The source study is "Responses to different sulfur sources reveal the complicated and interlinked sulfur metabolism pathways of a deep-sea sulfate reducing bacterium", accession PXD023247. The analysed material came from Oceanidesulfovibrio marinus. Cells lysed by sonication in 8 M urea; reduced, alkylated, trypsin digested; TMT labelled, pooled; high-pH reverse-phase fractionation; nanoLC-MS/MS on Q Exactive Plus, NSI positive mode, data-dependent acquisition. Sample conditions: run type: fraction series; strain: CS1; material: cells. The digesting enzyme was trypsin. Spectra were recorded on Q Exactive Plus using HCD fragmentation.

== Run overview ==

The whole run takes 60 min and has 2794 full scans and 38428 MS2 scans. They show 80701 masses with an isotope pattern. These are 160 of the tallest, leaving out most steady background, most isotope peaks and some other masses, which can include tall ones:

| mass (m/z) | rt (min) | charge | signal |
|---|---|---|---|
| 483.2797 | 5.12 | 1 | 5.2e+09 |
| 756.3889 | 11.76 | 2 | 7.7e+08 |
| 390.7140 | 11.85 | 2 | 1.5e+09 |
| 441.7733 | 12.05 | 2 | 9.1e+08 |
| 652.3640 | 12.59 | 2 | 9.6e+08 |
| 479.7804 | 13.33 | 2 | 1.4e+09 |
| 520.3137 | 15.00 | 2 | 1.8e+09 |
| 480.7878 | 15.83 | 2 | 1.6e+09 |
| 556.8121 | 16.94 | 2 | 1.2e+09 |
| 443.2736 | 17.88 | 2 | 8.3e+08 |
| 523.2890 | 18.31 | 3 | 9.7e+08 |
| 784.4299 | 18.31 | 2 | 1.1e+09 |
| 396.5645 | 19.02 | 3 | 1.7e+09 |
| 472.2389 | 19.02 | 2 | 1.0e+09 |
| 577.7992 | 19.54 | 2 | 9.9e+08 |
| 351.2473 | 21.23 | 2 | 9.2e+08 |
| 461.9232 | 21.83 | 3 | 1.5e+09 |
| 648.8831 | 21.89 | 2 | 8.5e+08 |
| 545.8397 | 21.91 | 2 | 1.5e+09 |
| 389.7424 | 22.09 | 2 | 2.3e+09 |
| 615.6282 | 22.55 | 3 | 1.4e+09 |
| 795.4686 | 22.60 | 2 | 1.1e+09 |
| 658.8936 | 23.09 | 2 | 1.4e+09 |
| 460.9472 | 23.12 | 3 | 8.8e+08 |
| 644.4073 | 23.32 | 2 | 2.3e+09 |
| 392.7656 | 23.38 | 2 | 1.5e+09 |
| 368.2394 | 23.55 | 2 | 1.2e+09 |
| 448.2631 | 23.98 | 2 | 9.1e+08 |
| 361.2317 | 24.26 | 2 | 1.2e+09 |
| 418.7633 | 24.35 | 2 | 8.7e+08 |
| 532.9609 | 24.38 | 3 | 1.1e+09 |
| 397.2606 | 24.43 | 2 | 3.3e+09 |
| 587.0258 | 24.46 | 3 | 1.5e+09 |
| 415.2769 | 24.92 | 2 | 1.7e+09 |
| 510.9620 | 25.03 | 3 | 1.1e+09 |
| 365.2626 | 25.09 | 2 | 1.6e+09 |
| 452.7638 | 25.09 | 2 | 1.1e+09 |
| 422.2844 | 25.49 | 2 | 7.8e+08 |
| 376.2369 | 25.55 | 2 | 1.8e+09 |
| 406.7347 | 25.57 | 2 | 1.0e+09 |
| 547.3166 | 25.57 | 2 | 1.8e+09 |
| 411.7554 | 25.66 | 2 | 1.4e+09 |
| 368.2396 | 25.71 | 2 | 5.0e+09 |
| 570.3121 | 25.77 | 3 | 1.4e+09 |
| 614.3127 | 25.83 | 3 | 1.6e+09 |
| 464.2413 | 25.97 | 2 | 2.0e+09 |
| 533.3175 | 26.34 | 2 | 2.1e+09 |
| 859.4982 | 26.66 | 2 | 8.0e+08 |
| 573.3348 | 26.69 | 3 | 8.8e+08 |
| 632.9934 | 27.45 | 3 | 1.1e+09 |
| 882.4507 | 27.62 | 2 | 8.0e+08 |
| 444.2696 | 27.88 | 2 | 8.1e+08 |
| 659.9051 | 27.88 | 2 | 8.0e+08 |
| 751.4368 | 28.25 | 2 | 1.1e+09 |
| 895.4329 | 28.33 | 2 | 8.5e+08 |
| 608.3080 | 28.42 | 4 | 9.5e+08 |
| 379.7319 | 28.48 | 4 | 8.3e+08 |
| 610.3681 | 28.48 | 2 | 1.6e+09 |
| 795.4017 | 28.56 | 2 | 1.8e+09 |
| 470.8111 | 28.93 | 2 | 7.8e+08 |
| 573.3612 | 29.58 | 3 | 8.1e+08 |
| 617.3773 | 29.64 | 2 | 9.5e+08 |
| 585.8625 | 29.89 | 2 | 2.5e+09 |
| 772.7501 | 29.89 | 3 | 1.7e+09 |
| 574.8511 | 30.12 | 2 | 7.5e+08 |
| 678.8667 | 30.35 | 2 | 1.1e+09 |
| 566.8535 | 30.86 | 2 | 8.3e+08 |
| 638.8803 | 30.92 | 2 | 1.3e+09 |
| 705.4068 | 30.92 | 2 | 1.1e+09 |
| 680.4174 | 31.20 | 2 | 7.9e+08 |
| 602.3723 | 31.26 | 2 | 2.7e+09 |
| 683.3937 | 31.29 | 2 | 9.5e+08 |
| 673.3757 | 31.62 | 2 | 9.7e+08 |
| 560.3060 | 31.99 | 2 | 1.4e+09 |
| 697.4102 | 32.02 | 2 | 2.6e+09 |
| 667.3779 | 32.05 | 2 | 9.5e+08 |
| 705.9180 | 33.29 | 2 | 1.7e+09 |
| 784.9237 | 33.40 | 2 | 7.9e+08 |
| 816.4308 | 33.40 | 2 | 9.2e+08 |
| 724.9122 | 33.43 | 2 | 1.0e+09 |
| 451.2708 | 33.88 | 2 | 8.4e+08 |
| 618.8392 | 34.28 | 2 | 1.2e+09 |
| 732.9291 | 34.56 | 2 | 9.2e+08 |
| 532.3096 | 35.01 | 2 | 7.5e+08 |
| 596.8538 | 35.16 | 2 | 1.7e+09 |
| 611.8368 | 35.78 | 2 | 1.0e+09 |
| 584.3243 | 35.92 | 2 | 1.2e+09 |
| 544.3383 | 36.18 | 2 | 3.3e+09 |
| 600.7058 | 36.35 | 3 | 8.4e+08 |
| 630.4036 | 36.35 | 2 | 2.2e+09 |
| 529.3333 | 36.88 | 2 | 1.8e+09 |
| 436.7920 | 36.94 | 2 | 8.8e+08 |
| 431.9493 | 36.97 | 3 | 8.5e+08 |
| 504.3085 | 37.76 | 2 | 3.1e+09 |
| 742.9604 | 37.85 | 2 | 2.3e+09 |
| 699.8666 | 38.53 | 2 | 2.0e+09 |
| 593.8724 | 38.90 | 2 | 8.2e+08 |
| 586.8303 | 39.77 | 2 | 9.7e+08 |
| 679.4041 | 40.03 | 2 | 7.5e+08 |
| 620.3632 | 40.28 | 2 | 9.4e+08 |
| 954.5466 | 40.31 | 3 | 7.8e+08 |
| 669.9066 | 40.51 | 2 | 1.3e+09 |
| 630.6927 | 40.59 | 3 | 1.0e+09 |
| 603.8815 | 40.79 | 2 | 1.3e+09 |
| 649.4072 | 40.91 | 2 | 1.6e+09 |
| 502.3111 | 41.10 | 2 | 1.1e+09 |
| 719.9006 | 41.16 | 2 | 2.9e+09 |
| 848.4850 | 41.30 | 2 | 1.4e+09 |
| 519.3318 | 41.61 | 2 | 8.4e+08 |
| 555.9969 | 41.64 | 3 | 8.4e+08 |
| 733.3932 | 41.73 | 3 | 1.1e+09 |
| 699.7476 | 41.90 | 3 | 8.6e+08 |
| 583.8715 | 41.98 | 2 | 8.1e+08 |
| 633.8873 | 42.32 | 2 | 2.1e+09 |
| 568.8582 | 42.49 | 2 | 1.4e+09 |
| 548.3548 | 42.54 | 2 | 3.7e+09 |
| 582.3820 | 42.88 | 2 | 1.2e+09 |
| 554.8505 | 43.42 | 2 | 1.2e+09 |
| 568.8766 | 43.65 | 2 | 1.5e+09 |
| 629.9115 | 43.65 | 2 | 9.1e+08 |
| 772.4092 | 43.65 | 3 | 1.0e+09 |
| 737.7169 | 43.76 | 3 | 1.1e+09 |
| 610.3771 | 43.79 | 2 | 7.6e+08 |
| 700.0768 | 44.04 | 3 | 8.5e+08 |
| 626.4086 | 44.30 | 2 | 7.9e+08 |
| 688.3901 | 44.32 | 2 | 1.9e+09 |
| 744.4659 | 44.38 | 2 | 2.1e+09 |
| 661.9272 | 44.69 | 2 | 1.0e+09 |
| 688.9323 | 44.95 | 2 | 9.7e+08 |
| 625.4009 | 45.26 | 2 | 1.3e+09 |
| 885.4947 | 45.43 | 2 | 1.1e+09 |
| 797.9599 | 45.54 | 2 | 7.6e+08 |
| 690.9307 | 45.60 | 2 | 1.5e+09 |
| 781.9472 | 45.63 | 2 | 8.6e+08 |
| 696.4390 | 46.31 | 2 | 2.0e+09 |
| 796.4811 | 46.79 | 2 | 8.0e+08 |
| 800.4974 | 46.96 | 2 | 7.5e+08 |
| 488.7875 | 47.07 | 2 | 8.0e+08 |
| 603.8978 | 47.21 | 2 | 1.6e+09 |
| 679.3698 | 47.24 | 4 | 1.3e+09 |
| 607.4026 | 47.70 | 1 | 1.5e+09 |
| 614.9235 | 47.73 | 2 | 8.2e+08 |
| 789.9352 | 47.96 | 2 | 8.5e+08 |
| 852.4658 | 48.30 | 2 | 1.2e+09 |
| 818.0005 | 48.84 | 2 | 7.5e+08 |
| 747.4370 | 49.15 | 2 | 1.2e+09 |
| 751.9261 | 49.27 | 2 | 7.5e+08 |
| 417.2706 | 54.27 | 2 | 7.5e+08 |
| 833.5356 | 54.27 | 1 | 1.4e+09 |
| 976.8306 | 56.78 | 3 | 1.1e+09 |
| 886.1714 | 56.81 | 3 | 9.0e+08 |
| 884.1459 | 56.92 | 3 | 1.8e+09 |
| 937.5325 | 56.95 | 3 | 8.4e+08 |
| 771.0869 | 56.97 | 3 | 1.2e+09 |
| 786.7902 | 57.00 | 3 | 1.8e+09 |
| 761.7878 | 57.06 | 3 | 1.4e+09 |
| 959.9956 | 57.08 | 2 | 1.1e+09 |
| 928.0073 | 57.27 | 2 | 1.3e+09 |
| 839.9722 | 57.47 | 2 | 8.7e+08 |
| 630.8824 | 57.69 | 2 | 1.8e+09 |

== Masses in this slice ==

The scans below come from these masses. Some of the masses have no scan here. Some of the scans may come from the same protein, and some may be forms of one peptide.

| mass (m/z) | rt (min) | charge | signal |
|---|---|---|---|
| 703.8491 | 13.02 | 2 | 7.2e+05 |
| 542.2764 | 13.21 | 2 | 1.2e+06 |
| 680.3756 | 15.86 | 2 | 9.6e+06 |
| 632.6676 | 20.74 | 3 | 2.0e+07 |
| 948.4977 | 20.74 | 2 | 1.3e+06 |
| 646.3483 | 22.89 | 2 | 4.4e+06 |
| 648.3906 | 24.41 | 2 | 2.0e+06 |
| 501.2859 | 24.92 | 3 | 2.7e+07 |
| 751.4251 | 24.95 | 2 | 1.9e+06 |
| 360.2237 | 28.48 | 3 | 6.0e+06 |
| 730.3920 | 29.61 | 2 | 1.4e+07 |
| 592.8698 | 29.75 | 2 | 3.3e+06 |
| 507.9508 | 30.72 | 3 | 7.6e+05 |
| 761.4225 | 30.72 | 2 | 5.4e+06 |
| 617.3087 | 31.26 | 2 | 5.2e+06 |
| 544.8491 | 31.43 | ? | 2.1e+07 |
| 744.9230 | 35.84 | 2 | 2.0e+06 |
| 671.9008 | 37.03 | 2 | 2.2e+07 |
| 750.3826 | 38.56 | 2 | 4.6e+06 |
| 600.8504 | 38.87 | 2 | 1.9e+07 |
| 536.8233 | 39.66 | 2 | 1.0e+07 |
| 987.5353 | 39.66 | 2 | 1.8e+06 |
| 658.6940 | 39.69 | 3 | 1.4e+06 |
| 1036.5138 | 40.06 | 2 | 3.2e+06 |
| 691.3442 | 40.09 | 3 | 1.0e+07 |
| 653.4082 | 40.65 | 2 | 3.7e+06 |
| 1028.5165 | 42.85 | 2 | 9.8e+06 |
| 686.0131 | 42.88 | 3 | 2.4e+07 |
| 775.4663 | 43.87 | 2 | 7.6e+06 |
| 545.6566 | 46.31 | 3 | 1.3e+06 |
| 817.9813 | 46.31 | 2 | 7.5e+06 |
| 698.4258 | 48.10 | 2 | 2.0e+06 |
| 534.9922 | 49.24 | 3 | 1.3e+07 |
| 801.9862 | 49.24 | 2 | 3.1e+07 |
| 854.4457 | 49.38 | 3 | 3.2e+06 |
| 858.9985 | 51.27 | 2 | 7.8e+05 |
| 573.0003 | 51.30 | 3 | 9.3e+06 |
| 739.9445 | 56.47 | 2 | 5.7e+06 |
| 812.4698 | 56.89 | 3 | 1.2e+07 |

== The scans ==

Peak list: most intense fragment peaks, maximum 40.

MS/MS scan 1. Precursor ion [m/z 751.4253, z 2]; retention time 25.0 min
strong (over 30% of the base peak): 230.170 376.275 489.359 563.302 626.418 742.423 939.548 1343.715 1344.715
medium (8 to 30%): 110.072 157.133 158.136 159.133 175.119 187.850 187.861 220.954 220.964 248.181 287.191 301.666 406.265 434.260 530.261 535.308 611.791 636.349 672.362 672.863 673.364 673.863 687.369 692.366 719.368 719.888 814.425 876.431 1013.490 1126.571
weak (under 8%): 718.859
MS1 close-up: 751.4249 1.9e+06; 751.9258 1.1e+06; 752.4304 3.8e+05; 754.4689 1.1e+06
Candidate: [+229.1629]-GFEPSEHLK[+229.1629] (0.99)
Protein: Ribosome hibernation promoting factor (raiA, A0A6P1ZEK0)
Assigned peaks: imm. H 110.072, tag ion 230.170, b1 287.191, y1 376.275, a2 406.265, b2 434.260, y2 489.359, a3 535.308, b3 563.302, y3 626.418, prec-18^2+ 742.423, b6 876.431, y6 939.548, b7 1013.490, b8 1126.571

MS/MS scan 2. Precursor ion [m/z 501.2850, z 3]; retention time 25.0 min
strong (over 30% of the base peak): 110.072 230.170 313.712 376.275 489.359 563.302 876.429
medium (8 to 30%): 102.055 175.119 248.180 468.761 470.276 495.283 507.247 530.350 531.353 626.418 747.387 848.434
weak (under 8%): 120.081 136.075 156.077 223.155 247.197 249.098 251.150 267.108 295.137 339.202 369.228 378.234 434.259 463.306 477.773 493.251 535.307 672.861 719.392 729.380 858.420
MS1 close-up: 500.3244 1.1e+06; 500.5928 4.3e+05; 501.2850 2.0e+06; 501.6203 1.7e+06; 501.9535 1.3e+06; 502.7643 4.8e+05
Same neutral mass as scan 1, in a different charge state and at about the same time. Shared peaks include that scan's b2, b3, b6, y1, y2 and y3.
Candidate: [+229.1629]-GFEPSEHLK[+229.1629] (0.99)
Protein: Ribosome hibernation promoting factor (raiA, A0A6P1ZEK0)
Assigned peaks: imm. E 102.055, imm. H 110.072, imm. F 120.081, internal HL-28 223.155, tag ion 230.170, internal EH-18 249.098, internal HL 251.150, internal EH 267.108, y3^2+ 313.712, y4-18^2+ 369.228, y1 376.275, y4^2+ 378.234, b2 434.259, y6^2+ 470.276, y2 489.359, prec-18^3+ 495.283, b7^2+ 507.247, a3 535.307, b3 563.302, y3 626.418, a5 719.392, b5-18 729.380, b5 747.387, a6 848.434, b6-18 858.420, b6 876.429

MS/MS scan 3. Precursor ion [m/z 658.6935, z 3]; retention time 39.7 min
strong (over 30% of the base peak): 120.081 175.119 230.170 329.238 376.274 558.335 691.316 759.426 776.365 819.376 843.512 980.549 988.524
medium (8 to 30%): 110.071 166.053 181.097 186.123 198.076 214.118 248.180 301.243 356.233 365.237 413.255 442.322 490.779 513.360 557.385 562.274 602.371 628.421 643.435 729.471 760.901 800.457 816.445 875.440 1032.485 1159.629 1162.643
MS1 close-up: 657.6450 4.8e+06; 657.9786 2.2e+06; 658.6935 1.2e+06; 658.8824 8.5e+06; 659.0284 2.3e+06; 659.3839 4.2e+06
Candidate: [+229.1629]-LITATNVNVQEAMANR (0.99)
Protein: Hydrogenase (DQK91_14380, A0A6P1ZEV2)
Assigned peaks: y1 175.119, tag ion 230.170, b3 557.385, y5 562.274, b4 628.421, y6 691.316, b5 729.471, y7 819.376, b6 843.512, y9 1032.485
Further peaks fit a co-eluting peptide: [+229.1629]-VIAMDGVNLR, 2+, precursor 658.88. Ions: b2 442.322, b3 513.360, y5 558.335, b5 759.426, b6 816.445, y8 875.440, y9 988.524

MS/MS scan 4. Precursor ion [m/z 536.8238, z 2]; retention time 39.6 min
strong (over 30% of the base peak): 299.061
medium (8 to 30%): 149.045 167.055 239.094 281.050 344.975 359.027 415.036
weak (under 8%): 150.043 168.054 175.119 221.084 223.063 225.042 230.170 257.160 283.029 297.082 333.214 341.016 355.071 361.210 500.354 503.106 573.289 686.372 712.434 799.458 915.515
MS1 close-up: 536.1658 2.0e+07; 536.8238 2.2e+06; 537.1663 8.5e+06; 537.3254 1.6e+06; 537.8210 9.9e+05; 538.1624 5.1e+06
Candidate: [+229.1629]-MPDLIVR (0.90)
Protein: Dihydroorotase (pyrC, A0ABX6NHQ6)
Assigned peaks: y1 175.119, tag ion 230.170, y2-17 257.160, a1 333.214, b1 361.210, y4 500.354, b3 573.289, b4 686.372, y6 712.434, b5 799.458

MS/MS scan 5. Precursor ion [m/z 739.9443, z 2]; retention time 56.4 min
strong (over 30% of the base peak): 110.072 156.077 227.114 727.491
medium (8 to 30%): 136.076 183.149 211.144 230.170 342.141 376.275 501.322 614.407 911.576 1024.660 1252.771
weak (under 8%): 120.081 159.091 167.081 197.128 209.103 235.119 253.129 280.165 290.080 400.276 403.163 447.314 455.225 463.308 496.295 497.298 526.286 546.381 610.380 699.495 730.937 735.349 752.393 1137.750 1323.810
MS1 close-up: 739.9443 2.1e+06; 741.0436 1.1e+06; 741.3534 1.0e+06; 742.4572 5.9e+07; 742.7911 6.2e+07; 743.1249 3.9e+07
Candidate: [+229.1629]-GLTLLPSLIDAH (0.99)
Protein: Dihydroorotase (pyrC, A0ABX6NHQ6)
Assigned peaks: imm. H 110.072, y1 156.077, internal LP-28 183.149, y2-18 209.103, internal LP 211.144, y2 227.114, tag ion 230.170, y3 342.141, b2 400.276, y4 455.225, b3 501.322, internal PSLID 526.286, b4 614.407, a5 699.495, b5 727.491, prec-18^2+ 730.937, y7 752.393, b7 911.576, b8 1024.660, b9 1137.750, b10 1252.771, b11 1323.810

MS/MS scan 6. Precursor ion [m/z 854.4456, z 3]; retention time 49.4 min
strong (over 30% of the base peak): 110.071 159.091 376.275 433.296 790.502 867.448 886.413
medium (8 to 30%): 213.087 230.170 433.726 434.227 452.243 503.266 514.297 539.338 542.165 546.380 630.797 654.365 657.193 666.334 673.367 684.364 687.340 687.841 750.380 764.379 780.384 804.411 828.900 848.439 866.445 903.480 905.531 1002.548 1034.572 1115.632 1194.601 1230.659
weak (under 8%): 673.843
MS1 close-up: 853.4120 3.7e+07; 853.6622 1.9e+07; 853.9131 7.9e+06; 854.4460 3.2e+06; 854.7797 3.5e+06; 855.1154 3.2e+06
Candidate: [+229.1629]-ASDLGMVVIDHC[+57.0215]EDPFLGK[+229.1629] (0.99)
Protein: Dihydroorotase (pyrC, A0ABX6NHQ6)
Assigned peaks: imm. H 110.071, internal DP 213.087, tag ion 230.170, y1 376.275, y2 433.296, b3 503.266, internal DHC[+57.0215]E 542.165, y3 546.380, y9^2+ 666.334, b5 673.367, b11^2+ 684.364, b12^2+ 764.379, y11^2+ 780.384, y5 790.502, b6 804.411, b13^2+ 828.900, prec-18^3+ 848.439, b14^2+ 886.413, b7 903.480, y6 905.531, b8 1002.548, y7 1034.572, b9 1115.632, y8 1194.601, b10 1230.659

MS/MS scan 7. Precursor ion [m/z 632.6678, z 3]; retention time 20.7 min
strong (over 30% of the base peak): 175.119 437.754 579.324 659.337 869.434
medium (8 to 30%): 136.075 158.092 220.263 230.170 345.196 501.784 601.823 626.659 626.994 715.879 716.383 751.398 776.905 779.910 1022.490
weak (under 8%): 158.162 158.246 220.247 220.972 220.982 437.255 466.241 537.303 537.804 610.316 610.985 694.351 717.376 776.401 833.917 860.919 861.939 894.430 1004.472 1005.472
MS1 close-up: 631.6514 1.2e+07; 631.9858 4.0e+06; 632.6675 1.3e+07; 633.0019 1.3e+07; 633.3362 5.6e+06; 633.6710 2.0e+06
Candidate: [+229.1629]-DK[+229.1629]GDQAEDLAGYR (0.99)
Protein: Transcriptional regulator (DQK91_02595, A0A6P1ZN94)
Assigned peaks: imm. Y 136.075, y1-17 158.092, y1 175.119, tag ion 230.170, b1 345.196, b4^2+ 437.754, y4 466.241, b5^2+ 501.784, b6^2+ 537.303, b6^2+ iso1 537.804, y5 579.324, b7^2+ 601.823, prec-18^3+ 626.659, prec-17^3+ 626.994, b8^2+ 659.337, y6 694.351, b9^2+ 715.879, b9^2+ iso1 716.383, b10^2+ 751.398, y12^2+ 776.401, y12^2+ iso1 776.905, b11^2+ 779.910, y8 894.430, y9-18 1004.472, y9-18 iso1 1005.472, y9 1022.490

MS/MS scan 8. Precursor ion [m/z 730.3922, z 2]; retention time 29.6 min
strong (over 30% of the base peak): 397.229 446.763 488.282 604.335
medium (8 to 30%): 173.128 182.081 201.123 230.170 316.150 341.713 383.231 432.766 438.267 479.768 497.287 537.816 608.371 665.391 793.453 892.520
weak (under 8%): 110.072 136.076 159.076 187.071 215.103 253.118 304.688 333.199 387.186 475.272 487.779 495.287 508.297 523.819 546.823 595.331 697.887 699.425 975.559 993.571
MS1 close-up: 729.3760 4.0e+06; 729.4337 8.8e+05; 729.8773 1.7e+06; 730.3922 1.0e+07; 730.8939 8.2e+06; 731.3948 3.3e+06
Candidate: [+229.1629]-AHGLGQVTVDAY (0.99)
Protein: CBS domain-containing protein (DQK91_06255, A0A6P1ZJS4)
Assigned peaks: imm. H 110.072, imm. Y 136.076, internal DA-28 159.076, internal VT-28 173.128, y1 182.081, internal DA 187.071, internal VT 201.123, internal VD 215.103, tag ion 230.170, y2 253.118, internal TVD 316.150, internal TVDA 387.186, b6^2+ 397.229, b2 438.267, b7^2+ 446.763, b8-18^2+ 488.282, b3 495.287, b8^2+ 497.287, b9-18^2+ 537.816, b9^2+ 546.823, b10-18^2+ 595.331, b10^2+ 604.335, b4 608.371, b5 665.391, b6 793.453, b7 892.520, b8-18 975.559, b8 993.571

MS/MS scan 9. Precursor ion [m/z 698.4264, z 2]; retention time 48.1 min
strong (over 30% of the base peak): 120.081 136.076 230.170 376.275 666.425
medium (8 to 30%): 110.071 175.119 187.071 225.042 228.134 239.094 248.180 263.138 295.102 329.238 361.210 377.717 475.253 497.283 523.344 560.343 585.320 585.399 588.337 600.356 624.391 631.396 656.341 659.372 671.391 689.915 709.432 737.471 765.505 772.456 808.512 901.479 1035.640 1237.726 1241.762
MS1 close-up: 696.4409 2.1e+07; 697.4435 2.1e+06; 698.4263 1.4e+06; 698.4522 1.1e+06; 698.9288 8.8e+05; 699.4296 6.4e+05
Candidate: [+229.1629]-MNIAITFK[+229.1629] (0.99)
Protein: Ribosome hibernation promoting factor (raiA, A0A6P1ZEK0)
Assigned peaks: imm. F 120.081, tag ion 230.170, b1 361.210, y1 376.275, b2 475.253, y2 523.344, a3 560.343, b3 588.337, y3 624.391, b4 659.372, prec-17^2+ 689.915, y4 737.471, b5 772.456, y5 808.512, y7 1035.640

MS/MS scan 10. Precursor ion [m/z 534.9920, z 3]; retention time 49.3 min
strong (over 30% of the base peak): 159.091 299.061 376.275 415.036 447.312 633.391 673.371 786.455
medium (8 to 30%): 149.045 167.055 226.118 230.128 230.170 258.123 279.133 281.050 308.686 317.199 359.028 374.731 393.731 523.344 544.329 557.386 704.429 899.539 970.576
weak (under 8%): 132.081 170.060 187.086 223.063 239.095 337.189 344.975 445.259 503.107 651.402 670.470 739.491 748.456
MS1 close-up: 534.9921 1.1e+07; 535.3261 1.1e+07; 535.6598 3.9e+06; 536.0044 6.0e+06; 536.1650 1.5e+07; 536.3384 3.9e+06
Candidate: [+229.1629]-QSVELLAWAK[+229.1629] (0.99)
Protein: Dihydroorotase (pyrC, A0ABX6NHQ6)
Assigned peaks: imm. W 159.091, internal AW-28 230.128, tag ion 230.170, internal AW 258.123, y3-17^2+ 308.686, y3^2+ 317.199, y1 376.275, b2 445.259, y2 447.312, b3 544.329, y3 633.391, b4 673.371, y4 704.429, b5 786.455, b6 899.539, b7 970.576

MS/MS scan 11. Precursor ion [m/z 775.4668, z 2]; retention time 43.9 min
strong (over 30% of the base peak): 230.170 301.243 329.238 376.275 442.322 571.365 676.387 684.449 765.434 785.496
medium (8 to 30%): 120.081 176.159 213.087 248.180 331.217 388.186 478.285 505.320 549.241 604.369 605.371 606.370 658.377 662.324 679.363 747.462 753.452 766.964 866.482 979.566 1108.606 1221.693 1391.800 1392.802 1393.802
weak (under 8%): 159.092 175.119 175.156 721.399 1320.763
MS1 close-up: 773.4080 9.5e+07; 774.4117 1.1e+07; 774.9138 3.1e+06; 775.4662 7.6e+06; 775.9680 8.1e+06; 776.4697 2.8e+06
Candidate: [+229.1629]-VLELTPYEK[+229.1629] (0.99)
Protein: Dihydroorotase (pyrC, A0ABX6NHQ6)
Assigned peaks: tag ion 230.170, a1 301.243, b1 329.238, y1 376.275, b2 442.322, y2 505.320, b3 571.365, b4 684.449, y4 765.434, b5 785.496, y5 866.482, y6 979.566, y7 1108.606, y8 1221.693

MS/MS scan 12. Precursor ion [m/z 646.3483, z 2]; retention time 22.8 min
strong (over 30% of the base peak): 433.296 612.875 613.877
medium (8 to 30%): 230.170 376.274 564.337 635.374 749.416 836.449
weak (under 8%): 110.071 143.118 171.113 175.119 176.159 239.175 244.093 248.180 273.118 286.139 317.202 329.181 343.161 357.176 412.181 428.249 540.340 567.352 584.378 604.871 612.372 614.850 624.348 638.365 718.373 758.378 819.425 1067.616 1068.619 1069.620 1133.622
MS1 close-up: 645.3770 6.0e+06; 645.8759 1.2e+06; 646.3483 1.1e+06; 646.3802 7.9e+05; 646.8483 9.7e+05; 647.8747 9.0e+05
Candidate: VADGLSNAMGK[+229.1629] (0.99)
Protein: Transcriptional regulator (DQK91_02595, A0A6P1ZN94)
Assigned peaks: a2 143.118, b2 171.113, tag ion 230.170, internal ADG 244.093, internal SNA 273.118, b3 286.139, b4 343.161, internal ADGL 357.176, y1 376.274, y2 433.296, y3 564.337, y4 635.374, y5 749.416, y6-17 819.425, y6 836.449

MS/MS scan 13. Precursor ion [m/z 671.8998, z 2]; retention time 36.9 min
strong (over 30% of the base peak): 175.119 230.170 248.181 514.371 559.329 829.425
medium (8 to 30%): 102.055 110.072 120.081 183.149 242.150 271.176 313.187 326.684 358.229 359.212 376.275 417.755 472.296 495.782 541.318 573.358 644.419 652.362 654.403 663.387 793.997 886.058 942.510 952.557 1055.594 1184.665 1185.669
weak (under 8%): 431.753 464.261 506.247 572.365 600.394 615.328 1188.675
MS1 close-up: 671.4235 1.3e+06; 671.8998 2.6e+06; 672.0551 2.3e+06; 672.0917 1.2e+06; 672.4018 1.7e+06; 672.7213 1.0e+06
Candidate: [+229.1629]-QQEVDLLIR (0.99)
Protein: Dihydroorotase (pyrC, A0ABX6NHQ6)
Assigned peaks: imm. E 102.055, y1 175.119, tag ion 230.170, y2-17 271.176, b1 358.229, y4 514.371, b3 615.328, prec-17^2+ 663.387, b5 829.425, b6 942.510, b7 1055.594

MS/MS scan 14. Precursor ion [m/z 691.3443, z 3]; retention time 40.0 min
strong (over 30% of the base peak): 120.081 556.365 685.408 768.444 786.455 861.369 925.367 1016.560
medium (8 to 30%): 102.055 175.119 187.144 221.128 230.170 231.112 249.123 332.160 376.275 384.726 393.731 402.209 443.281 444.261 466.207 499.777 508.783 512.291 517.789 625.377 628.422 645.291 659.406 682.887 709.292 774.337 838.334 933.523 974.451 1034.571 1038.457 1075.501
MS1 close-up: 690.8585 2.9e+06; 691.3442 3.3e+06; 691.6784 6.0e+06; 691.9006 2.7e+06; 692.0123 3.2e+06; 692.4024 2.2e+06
Candidate: [+229.1629]-VNIETFTISENESGM[+15.9949]R (0.99)
Protein: Ribosome hibernation promoting factor (raiA, A0A6P1ZEK0)
Assigned peaks: imm. E 102.055, imm. F 120.081, y1 175.119, internal TF-28 221.128, tag ion 230.170, internal TF-18 231.112, internal TF 249.123, y4-64 402.209, b2 443.281, y4 466.207, b3 556.365, y6-64 645.291, b4 685.408, y6 709.292, b5-18 768.444, y7-64 774.337, b5 786.455, y7 838.334, y8-64 861.369, y8 925.367, b6 933.523, y9-64 974.451, b7-18 1016.560, b7 1034.571, y9 1038.457, y10-64 1075.501

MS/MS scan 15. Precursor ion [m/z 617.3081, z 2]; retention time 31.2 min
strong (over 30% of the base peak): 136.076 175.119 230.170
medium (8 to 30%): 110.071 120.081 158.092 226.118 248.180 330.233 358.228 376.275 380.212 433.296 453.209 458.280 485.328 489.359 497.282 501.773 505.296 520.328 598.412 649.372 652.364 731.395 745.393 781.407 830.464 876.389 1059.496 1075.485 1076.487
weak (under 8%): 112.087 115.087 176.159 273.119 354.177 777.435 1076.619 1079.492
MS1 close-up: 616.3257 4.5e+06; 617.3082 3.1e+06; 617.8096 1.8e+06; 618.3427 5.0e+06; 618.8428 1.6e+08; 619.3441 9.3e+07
Candidate: [+229.1629]-QFFEYDR (0.99)
Protein: Hydrogenase (DQK91_14380, A0A6P1ZEV2)
Assigned peaks: imm. R-17 112.087, imm. F 120.081, imm. Y 136.076, y1-17 158.092, y1 175.119, tag ion 230.170, y2-17 273.119, a1 330.233, b1 358.228, y3 453.209, b2 505.296, b3 652.364, b4 781.407, y6 876.389, b6 1059.496

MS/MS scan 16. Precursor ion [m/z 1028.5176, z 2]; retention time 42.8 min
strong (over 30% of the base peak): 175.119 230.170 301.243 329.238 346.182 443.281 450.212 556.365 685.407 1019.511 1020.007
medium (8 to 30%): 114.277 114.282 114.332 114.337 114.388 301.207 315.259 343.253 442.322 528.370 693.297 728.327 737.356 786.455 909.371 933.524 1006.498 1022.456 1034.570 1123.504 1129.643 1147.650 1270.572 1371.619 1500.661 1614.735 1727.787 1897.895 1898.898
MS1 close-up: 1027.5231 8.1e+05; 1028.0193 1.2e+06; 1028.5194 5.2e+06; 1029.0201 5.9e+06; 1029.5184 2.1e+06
Compared with scan 14, the neutral mass is about 15.99 Da lighter. Shared peaks include scan 14's b2, b3, b4, b5, b6, b7 and y1. Moved by the same mass: that scan's y4 to 450.212, y6 to 693.297, y8 to 909.371, y9 to 1022.456.
Candidate: [+229.1629]-VNIETFTISENESGMR (0.99)
Protein: Ribosome hibernation promoting factor (raiA, A0A6P1ZEK0)
Assigned peaks: y1 175.119, tag ion 230.170, a1 301.243, b1 329.238, b2 443.281, y4 450.212, a3 528.370, b3 556.365, b4 685.407, y6 693.297, b5 786.455, y8 909.371, b6 933.524, prec-18^2+ 1019.511, prec-17^2+ 1020.007, y9 1022.456, b7 1034.570, y10 1123.504, b8-18 1129.643, b8 1147.650, y11 1270.572, y12 1371.619, y13 1500.661, y15 1727.787

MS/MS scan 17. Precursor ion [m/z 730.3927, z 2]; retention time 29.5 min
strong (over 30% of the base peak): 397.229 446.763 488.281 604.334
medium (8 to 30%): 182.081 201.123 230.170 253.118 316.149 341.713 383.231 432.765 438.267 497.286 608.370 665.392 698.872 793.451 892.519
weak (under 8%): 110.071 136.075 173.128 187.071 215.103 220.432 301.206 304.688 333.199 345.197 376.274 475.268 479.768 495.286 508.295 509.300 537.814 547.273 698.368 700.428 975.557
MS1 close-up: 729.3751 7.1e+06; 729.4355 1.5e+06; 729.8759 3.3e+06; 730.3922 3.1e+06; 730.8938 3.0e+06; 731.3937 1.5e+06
The same precursor as scan 8 and at about the same time. Recurring here: that scan's b6, b6^2+, b7, b7^2+, b8^2+, b10^2+, y1 and y2.
Candidate: [+229.1629]-AHGLGQVTVDAY (0.99)
Protein: CBS domain-containing protein (DQK91_06255, A0A6P1ZJS4)
Assigned peaks: imm. H 110.071, imm. Y 136.075, internal VT-28 173.128, y1 182.081, internal DA 187.071, internal VT 201.123, internal VD 215.103, tag ion 230.170, y2 253.118, b1 301.206, internal TVD 316.149, b6^2+ 397.229, b2 438.267, b7^2+ 446.763, b8-18^2+ 488.281, b3 495.286, b8^2+ 497.286, b9-18^2+ 537.814, b10^2+ 604.334, b4 608.370, b5 665.392, b6 793.451, b7 892.519, b8-18 975.557

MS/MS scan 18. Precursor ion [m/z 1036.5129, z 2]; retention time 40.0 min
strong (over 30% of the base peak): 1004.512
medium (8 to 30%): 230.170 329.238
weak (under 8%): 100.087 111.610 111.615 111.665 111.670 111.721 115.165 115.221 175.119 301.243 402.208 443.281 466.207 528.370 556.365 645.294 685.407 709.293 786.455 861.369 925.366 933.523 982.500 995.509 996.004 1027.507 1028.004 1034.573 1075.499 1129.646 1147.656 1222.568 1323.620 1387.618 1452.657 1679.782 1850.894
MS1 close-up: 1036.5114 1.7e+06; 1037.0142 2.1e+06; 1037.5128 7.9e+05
The same neutral mass as scan 14, at another charge and at about the same time. Recurring here: that scan's b4, b5, b6, b7, y1, y4, y6 and y8.
Candidate: [+229.1629]-VNIETFTISENESGM[+15.9949]R (0.99)
Protein: Ribosome hibernation promoting factor (raiA, A0A6P1ZEK0)
Assigned peaks: y1 175.119, tag ion 230.170, a1 301.243, b1 329.238, y4-64 402.208, b2 443.281, y4 466.207, a3 528.370, b3 556.365, y6-64 645.294, b4 685.407, y6 709.293, b5 786.455, y8-64 861.369, y8 925.366, b6 933.523, prec-64^2+ 1004.512, prec-18^2+ 1027.507, prec-17^2+ 1028.004, b7 1034.573, y10-64 1075.499, b8-18 1129.646, b8 1147.656, y11-64 1222.568, y12-64 1323.620, y12 1387.618, y13-64 1452.657, y15-64 1679.782

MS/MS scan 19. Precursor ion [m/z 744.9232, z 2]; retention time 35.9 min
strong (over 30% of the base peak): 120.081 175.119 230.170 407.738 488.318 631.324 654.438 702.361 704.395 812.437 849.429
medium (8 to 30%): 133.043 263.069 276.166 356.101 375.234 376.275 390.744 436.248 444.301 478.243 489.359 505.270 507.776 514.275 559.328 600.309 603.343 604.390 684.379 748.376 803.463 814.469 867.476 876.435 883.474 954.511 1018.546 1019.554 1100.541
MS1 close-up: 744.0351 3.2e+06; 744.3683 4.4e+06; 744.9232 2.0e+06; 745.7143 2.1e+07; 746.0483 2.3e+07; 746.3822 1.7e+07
Candidate: [+229.1629]-YTIYN[+0.9840]DLK[+229.1629] (0.30)
Protein: Transcriptional regulator (DQK91_02595, A0A6P1ZN94), if the peptide is right
Assigned peaks: tag ion 230.170, y1 376.275, y2 489.359, y3 604.390

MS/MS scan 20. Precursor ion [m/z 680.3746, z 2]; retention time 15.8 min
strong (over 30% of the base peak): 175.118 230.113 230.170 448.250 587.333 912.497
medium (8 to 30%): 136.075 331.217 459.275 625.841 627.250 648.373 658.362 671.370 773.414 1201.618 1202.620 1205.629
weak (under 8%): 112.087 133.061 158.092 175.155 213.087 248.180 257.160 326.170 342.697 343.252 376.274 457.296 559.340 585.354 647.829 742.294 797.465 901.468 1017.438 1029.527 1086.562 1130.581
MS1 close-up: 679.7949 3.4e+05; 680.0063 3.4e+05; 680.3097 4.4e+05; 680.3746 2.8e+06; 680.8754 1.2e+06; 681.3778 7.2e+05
Candidate: [+229.1629]-TQQPLDSSVR (0.99)
Protein: MarR family transcriptional regulator (E8L03_19165, A0ABX6NMI5)
Assigned peaks: imm. R-17 112.087, y1-17 158.092, y1 175.118, tag ion 230.170, y2-17 257.160, internal PLD 326.170, b1 331.217, y4 448.250, b2 459.275, a3 559.340, b3 587.333, prec-18^2+ 671.370, y7 773.414, b5 797.465, y8 901.468, b6 912.497, y9 1029.527, b8 1086.562

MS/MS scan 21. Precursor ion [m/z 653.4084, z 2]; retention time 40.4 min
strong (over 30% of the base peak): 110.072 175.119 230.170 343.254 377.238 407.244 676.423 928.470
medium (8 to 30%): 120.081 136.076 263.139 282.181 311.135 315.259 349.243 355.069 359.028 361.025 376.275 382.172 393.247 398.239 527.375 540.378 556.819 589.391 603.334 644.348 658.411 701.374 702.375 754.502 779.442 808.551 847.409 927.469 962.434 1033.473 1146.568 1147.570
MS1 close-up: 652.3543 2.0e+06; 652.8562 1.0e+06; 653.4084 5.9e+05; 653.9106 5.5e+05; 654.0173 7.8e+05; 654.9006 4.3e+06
Candidate: [+229.1629]-LIAPALPPER (0.90)
Protein: asparagine synthase (glutamine-hydrolyzing) (asnB, A0ABX6NIH2)
Assigned peaks: y1 175.119, tag ion 230.170, a1 315.259, b1 343.254, b3 527.375, y7 779.442, b6 808.551

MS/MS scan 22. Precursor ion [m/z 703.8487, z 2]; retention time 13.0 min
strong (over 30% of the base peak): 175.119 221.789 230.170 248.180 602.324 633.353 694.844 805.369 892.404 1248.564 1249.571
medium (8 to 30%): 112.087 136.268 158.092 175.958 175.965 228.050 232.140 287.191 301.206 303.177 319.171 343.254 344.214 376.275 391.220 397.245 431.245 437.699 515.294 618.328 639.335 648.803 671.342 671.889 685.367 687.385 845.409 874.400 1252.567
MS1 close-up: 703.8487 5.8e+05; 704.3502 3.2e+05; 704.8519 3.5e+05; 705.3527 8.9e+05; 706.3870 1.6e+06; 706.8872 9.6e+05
Candidate: [+229.1629]-GGSMNESPVSGR (0.99)
Protein: Dihydroorotase (pyrC, A0ABX6NHQ6)
Assigned peaks: imm. R-17 112.087, y1-17 158.092, y1 175.119, tag ion 230.170, y2 232.140, b1 287.191, y3 319.171, b2 344.214, b3 431.245, y5 515.294, y6 602.324, prec-18^2+ 694.844, b6 805.369, y8 845.409, b7-18 874.400, b7 892.404

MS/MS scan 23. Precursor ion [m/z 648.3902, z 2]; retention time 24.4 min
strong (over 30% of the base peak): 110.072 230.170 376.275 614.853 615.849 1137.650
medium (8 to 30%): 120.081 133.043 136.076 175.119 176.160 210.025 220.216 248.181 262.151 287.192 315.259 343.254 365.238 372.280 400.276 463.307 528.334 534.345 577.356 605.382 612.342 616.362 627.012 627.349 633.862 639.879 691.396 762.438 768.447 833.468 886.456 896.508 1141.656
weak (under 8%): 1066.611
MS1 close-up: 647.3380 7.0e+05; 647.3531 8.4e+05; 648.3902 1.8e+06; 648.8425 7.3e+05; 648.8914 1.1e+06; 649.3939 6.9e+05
Candidate: [+229.1629]-GLQYAASK[+229.1629] (0.99)
Protein: Aldo/keto reductase (E8L03_07245, A0ABX6NDQ0)
Assigned peaks: imm. Y 136.076, tag ion 230.170, b1 287.192, a2 372.280, y1 376.275, b2 400.276, y2 463.307, b3 528.334, y3 534.345, y4 605.382, prec-17^2+ 639.879, b4 691.396, b5 762.438, y5 768.447, b6 833.468, y6 896.508

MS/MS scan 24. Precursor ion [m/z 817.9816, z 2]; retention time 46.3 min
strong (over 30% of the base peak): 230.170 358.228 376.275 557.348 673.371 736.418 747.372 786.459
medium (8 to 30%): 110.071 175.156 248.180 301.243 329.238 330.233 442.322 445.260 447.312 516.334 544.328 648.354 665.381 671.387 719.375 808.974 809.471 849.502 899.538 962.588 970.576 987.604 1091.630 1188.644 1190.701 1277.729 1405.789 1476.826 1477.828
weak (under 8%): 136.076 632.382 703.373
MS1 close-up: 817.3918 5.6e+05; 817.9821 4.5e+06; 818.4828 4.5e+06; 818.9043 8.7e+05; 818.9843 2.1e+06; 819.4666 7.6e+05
Against scan 10, the neutral mass is about 31.99 Da heavier. Shared peaks include scan 10's b2, b3, b4, b5, b6, b7, y1 and y2. Moved by the same mass: that scan's y3 to 665.381, y4 to 736.418.
Candidate: [+229.1629]-QSVELLAW[+31.9898]AK[+229.1629] (0.90)
Protein: Dihydroorotase (pyrC, A0ABX6NHQ6)
Assigned peaks: tag ion 230.170, a1 330.233, b1 358.228, y1 376.275, b2 445.260, y2 447.312, a3 516.334, b3 544.328, y3-17 648.354, y3 665.381, b4 673.371, y4 736.418, b5 786.459, prec-18^2+ 808.974, prec-17^2+ 809.471, y5 849.502, b6 899.538, y6 962.588, b7 970.576, y7 1091.630, b8 1188.644, y8 1190.701, y9 1277.729

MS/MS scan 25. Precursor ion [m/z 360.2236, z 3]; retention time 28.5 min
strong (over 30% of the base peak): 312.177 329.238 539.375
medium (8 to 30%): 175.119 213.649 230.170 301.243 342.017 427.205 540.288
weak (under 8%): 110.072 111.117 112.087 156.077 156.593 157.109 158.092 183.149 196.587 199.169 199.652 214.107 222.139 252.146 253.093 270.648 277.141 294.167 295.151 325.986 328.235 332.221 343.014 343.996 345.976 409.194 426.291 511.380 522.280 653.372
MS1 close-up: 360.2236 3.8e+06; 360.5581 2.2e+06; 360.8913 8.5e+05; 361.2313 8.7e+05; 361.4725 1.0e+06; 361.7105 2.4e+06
Candidate: [+229.1629]-VPLLDHR (0.99)
Protein: asparagine synthase (glutamine-hydrolyzing) (asnB, A0ABX6NIH2)
Assigned peaks: imm. H 110.072, imm. R-17 112.087, y2^2+ 156.593, y1-18 157.109, y1-17 158.092, y1 175.119, y3^2+ 214.107, tag ion 230.170, internal DH 253.093, y4^2+ 270.648, y2-18 294.167, y2-17 295.151, a1 301.243, y2 312.177, b1 329.238, y3-18 409.194, b2 426.291, y3 427.205, a3 511.380, y4-18 522.280, b3 539.375, y4 540.288, y5 653.372

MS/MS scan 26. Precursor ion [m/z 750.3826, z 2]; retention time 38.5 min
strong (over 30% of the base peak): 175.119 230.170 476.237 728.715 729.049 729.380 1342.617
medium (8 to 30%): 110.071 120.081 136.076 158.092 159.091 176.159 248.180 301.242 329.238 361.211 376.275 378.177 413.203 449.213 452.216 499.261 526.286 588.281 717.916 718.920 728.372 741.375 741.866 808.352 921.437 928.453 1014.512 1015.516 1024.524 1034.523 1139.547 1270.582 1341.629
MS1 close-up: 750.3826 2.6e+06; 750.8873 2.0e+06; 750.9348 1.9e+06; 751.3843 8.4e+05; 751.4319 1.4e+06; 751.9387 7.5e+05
Candidate: [+229.1629]-MDC[+57.0215]ATLLAGYR (0.99)
Protein: B12-binding domain-containing radical SAM protein (DQK91_16255, A0A6P1ZDG2)
Assigned peaks: imm. Y 136.076, y1-17 158.092, y1 175.119, tag ion 230.170, b1 361.211, y3-17 378.177, y4-17 449.213, b2 476.237, prec-18^2+ 741.375, prec-17^2+ 741.866, b5 808.352, b6 921.437, y9 1024.524, b7 1034.523, y10 1139.547

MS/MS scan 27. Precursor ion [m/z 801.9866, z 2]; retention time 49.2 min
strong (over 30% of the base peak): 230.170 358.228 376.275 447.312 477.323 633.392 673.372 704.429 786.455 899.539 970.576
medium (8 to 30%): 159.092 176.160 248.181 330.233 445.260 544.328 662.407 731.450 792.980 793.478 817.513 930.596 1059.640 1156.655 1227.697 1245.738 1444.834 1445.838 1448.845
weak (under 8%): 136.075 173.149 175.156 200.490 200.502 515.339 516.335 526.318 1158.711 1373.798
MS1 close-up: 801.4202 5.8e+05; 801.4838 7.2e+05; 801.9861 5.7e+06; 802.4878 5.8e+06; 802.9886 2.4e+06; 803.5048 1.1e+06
The same neutral mass as scan 10, at another charge and at about the same time. Shared peaks include scan 10's b4, b5, b6, b7, y1, y2, y3 and y4.
Candidate: [+229.1629]-QSVELLAWAK[+229.1629] (0.99)
Protein: Dihydroorotase (pyrC, A0ABX6NHQ6)
Assigned peaks: imm. W 159.092, tag ion 230.170, a1 330.233, b1 358.228, y1 376.275, b2 445.260, y2 447.312, a3 516.335, b3-18 526.318, b3 544.328, y3 633.392, b4 673.372, y4 704.429, b5 786.455, prec-18^2+ 792.980, prec-17^2+ 793.478, y5 817.513, b6 899.539, y6 930.596, b7 970.576, y7 1059.640, b8 1156.655, y8 1158.711, b9 1227.697, y9 1245.738

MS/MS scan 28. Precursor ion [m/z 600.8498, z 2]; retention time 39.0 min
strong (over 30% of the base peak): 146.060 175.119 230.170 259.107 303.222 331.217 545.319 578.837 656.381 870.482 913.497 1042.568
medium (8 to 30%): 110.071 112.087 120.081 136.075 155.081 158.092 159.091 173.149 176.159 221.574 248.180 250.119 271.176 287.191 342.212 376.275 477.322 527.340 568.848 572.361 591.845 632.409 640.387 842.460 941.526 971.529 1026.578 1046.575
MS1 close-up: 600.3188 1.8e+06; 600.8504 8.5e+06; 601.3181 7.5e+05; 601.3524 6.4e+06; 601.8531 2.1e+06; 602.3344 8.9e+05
Candidate: [+229.1629]-TPVEWALR (0.99)
Protein: Aldo/keto reductase (E8L03_07245, A0ABX6NDQ0)
Assigned peaks: imm. R-17 112.087, y1-17 158.092, imm. W 159.091, y1 175.119, tag ion 230.170, y2-17 271.176, a1 303.222, b1 331.217, y3-17 342.212, b3 527.340, y4 545.319, prec-18^2+ 591.845, b4 656.381, b5 842.460, y7 870.482, b6 913.497, b7 1026.578

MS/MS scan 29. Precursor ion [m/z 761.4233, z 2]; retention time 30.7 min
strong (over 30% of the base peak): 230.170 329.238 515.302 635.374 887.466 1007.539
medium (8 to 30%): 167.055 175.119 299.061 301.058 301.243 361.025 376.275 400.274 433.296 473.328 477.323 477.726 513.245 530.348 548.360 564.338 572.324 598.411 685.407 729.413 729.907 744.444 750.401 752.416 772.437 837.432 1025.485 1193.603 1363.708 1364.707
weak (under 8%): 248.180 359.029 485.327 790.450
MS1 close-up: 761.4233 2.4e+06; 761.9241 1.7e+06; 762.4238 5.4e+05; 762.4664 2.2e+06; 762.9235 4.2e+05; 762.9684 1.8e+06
Relative to scan 12, this peptide measures about 230.15 Da heavier. Recurring here: scan 12's y1, y2, y3 and y4.
Candidate: [+229.1629]-VADGLSN[+0.9840]AMGK[+229.1629] (0.99)
Protein: Transcriptional regulator (DQK91_02595, A0A6P1ZN94)
Assigned peaks: tag ion 230.170, a1 301.243, b1 329.238, y1 376.275, b2 400.274, y2 433.296, b3 515.302, y3 564.338, b4 572.324, y4 635.374, b5 685.407, a6 744.444, y5 750.401, prec-18^2+ 752.416, b6 772.437, y6 837.432, b7 887.466, y8 1007.539, y10 1193.603

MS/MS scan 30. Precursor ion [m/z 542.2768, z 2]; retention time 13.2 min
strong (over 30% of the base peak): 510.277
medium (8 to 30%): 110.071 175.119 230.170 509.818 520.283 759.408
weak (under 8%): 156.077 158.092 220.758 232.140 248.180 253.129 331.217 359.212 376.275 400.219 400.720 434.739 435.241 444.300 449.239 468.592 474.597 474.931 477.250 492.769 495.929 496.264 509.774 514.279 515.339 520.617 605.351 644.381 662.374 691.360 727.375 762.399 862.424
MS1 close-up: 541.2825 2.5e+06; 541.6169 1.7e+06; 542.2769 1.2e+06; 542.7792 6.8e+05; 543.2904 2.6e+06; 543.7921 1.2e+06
Candidate: [+229.1629]-EFGQAM[+15.9949]R (0.90)
Protein: MarR family transcriptional regulator (E8L03_19165, A0ABX6NMI5)
Assigned peaks: y1-17 158.092, y1 175.119, tag ion 230.170, a1 331.217, b1 359.212, prec-64^2+ 510.277, b4 691.360, b5 762.399

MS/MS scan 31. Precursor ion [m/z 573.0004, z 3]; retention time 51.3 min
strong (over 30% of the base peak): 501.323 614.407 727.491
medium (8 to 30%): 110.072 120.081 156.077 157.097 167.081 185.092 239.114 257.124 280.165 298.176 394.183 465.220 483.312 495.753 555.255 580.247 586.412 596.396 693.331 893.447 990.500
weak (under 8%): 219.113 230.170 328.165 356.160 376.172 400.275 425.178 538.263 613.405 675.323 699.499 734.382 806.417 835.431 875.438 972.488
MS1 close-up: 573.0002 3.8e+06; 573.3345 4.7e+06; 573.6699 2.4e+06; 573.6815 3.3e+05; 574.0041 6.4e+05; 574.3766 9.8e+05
Relative to scan 5, this peptide measures about 238.11 Da heavier. Recurring here: scan 5's b2, b3, b4, b5 and y1. Shifted by that mass: that scan's y2 to 465.220 (y4 here), y3 to 580.247 (y5 here), y4 to 693.331 (y6 here), y7 to 990.500 (y9 here).
Candidate: [+229.1629]-GLTLLPSLIDAHTH (0.99)
Protein: Dihydroorotase (pyrC, A0ABX6NHQ6)
Assigned peaks: imm. H 110.072, y1 156.077, internal PS-28 157.097, internal PS-18 167.081, internal PS 185.092, tag ion 230.170, y2-18 239.114, y2 257.124, internal LPS-18 280.165, internal LPS 298.176, y3-18 376.172, y3 394.183, b2 400.275, internal DAHT 425.178, y4 465.220, b3-18 483.312, y9^2+ 495.753, b3 501.323, y5 580.247, a4 586.412, b4-18 596.396, b4 614.407, y6-18 675.323, y6 693.331, a5 699.499, b5 727.491, y7 806.417, y8-18 875.438, y8 893.447, y9-18 972.488, y9 990.500

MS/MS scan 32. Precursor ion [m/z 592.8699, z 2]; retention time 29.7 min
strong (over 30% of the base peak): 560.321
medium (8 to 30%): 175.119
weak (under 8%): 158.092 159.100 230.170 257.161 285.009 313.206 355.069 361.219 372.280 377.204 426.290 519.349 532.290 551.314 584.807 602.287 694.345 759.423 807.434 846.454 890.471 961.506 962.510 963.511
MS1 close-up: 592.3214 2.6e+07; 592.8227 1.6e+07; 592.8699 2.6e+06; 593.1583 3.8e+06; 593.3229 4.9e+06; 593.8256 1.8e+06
Candidate: [+229.1629]-AVAILNAQR (0.50)
Protein: 3-methyl-2-oxobutanoate dehydrogenase subunit VorB (vorB, A0A6P1ZGF4), if the peptide is right
Assigned peaks: y1-17 158.092, y1 175.119, tag ion 230.170, a2 372.280

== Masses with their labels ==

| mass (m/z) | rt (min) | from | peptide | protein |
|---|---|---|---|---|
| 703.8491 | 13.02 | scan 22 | [+229.1629]-GGSMNESPVSGR | pyrC |
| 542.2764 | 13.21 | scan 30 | [+229.1629]-EFGQAM[+15.9949]R | MarR family transcriptional regulator (A0ABX6NMI5) |
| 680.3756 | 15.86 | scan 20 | [+229.1629]-TQQPLDSSVR | MarR family transcriptional regulator (A0ABX6NMI5) |
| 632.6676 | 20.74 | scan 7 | [+229.1629]-DK[+229.1629]GDQAEDLAGYR | Transcriptional regulator (A0A6P1ZN94) |
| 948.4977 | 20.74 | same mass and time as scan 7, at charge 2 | [+229.1629]-DK[+229.1629]GDQAEDLAGYR | Transcriptional regulator (A0A6P1ZN94) |
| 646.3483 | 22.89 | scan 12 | VADGLSNAMGK[+229.1629] | Transcriptional regulator (A0A6P1ZN94) |
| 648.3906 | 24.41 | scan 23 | [+229.1629]-GLQYAASK[+229.1629] | Aldo/keto reductase (A0ABX6NDQ0) |
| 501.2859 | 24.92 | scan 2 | [+229.1629]-GFEPSEHLK[+229.1629] | raiA |
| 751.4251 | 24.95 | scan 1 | [+229.1629]-GFEPSEHLK[+229.1629] | raiA |
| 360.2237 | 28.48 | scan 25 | [+229.1629]-VPLLDHR | asnB |
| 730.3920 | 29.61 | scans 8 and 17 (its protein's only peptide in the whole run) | [+229.1629]-AHGLGQVTVDAY | CBS domain-containing protein (A0A6P1ZJS4) (rests on one peptide) |
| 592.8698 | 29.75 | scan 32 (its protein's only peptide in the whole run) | [+229.1629]-AVAILNAQR (uncertain) | vorB, if the peptide is right (rests on one peptide) |
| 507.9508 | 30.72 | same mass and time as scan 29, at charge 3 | [+229.1629]-VADGLSN[+0.9840]AMGK[+229.1629] | Transcriptional regulator (A0A6P1ZN94) |
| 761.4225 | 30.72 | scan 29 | [+229.1629]-VADGLSN[+0.9840]AMGK[+229.1629] | Transcriptional regulator (A0A6P1ZN94) |
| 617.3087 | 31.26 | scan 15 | [+229.1629]-QFFEYDR | Hydrogenase (A0A6P1ZEV2) |
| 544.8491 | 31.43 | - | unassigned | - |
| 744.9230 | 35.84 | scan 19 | [+229.1629]-YTIYN[+0.9840]DLK[+229.1629] (only a guess) | Transcriptional regulator (A0A6P1ZN94), if the peptide is right |
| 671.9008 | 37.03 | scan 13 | [+229.1629]-QQEVDLLIR | pyrC |
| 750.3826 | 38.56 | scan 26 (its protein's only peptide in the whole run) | [+229.1629]-MDC[+57.0215]ATLLAGYR | B12-binding domain-containing radical SAM protein (A0A6P1ZDG2) (rests on one peptide) |
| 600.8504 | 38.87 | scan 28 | [+229.1629]-TPVEWALR | Aldo/keto reductase (A0ABX6NDQ0) |
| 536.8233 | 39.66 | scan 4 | [+229.1629]-MPDLIVR | pyrC |
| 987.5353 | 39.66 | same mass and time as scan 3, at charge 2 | [+229.1629]-LITATNVNVQEAMANR | Hydrogenase (A0A6P1ZEV2) |
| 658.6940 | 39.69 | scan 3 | [+229.1629]-LITATNVNVQEAMANR | Hydrogenase (A0A6P1ZEV2) |
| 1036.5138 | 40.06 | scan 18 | [+229.1629]-VNIETFTISENESGM[+15.9949]R | raiA |
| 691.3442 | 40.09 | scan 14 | [+229.1629]-VNIETFTISENESGM[+15.9949]R | raiA |
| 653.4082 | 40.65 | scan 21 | [+229.1629]-LIAPALPPER | asnB |
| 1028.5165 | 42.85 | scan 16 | [+229.1629]-VNIETFTISENESGMR | raiA |
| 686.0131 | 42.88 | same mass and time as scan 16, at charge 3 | [+229.1629]-VNIETFTISENESGMR | raiA |
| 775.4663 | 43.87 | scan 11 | [+229.1629]-VLELTPYEK[+229.1629] | pyrC |
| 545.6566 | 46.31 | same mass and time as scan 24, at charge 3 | [+229.1629]-QSVELLAW[+31.9898]AK[+229.1629] | pyrC |
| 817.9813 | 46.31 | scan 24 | [+229.1629]-QSVELLAW[+31.9898]AK[+229.1629] | pyrC |
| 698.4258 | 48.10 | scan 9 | [+229.1629]-MNIAITFK[+229.1629] | raiA |
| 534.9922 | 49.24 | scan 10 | [+229.1629]-QSVELLAWAK[+229.1629] | pyrC |
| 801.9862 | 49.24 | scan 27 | [+229.1629]-QSVELLAWAK[+229.1629] | pyrC |
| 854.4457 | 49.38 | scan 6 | [+229.1629]-ASDLGMVVIDHC[+57.0215]EDPFLGK[+229.1629] | pyrC |
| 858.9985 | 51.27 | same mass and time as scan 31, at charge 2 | [+229.1629]-GLTLLPSLIDAHTH | pyrC |
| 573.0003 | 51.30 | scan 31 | [+229.1629]-GLTLLPSLIDAHTH | pyrC |
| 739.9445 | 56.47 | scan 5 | [+229.1629]-GLTLLPSLIDAH | pyrC |
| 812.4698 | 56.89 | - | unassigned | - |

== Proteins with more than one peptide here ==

- Scans 1, 2, 9, 14, 16 and 18: 3 peptides of Ribosome hibernation promoting factor (raiA, A0A6P1ZEK0). These scans cover residues 1-17 and 106-121 of its 181 residues.
- Scans 3 and 15: 2 peptides of Hydrogenase (DQK91_14380, A0A6P1ZEV2). These scans cover residues 44-50 and 334-349 of its 525 residues.
- Scans 4, 5, 6, 10, 11, 13, 22, 24, 27 and 31: 8 peptides of Dihydroorotase (pyrC, A0ABX6NHQ6). These scans cover residues 1-7, 13-21, 25-33, 48-61, 170-200 and 238-247 of its 422 residues.
- Scans 7, 12 and 29: 2 peptides of Transcriptional regulator (DQK91_02595, A0A6P1ZN94). These scans cover residues 15-25 and 67-79 of its 215 residues. Scan 19 may belong here too.
- Scans 20 and 30: 2 peptides of MarR family transcriptional regulator (E8L03_19165, A0ABX6NMI5). These scans cover residues 2-18 of its 142 residues.
- Scans 21 and 25: 2 peptides of asparagine synthase (glutamine-hydrolyzing) (asnB, A0ABX6NIH2). These scans cover residues 458-467 and 571-577 of its 695 residues.
- Scans 23 and 28: 2 peptides of Aldo/keto reductase (E8L03_07245, A0ABX6NDQ0). These scans cover residues 187-194 and 230-237 of its 400 residues.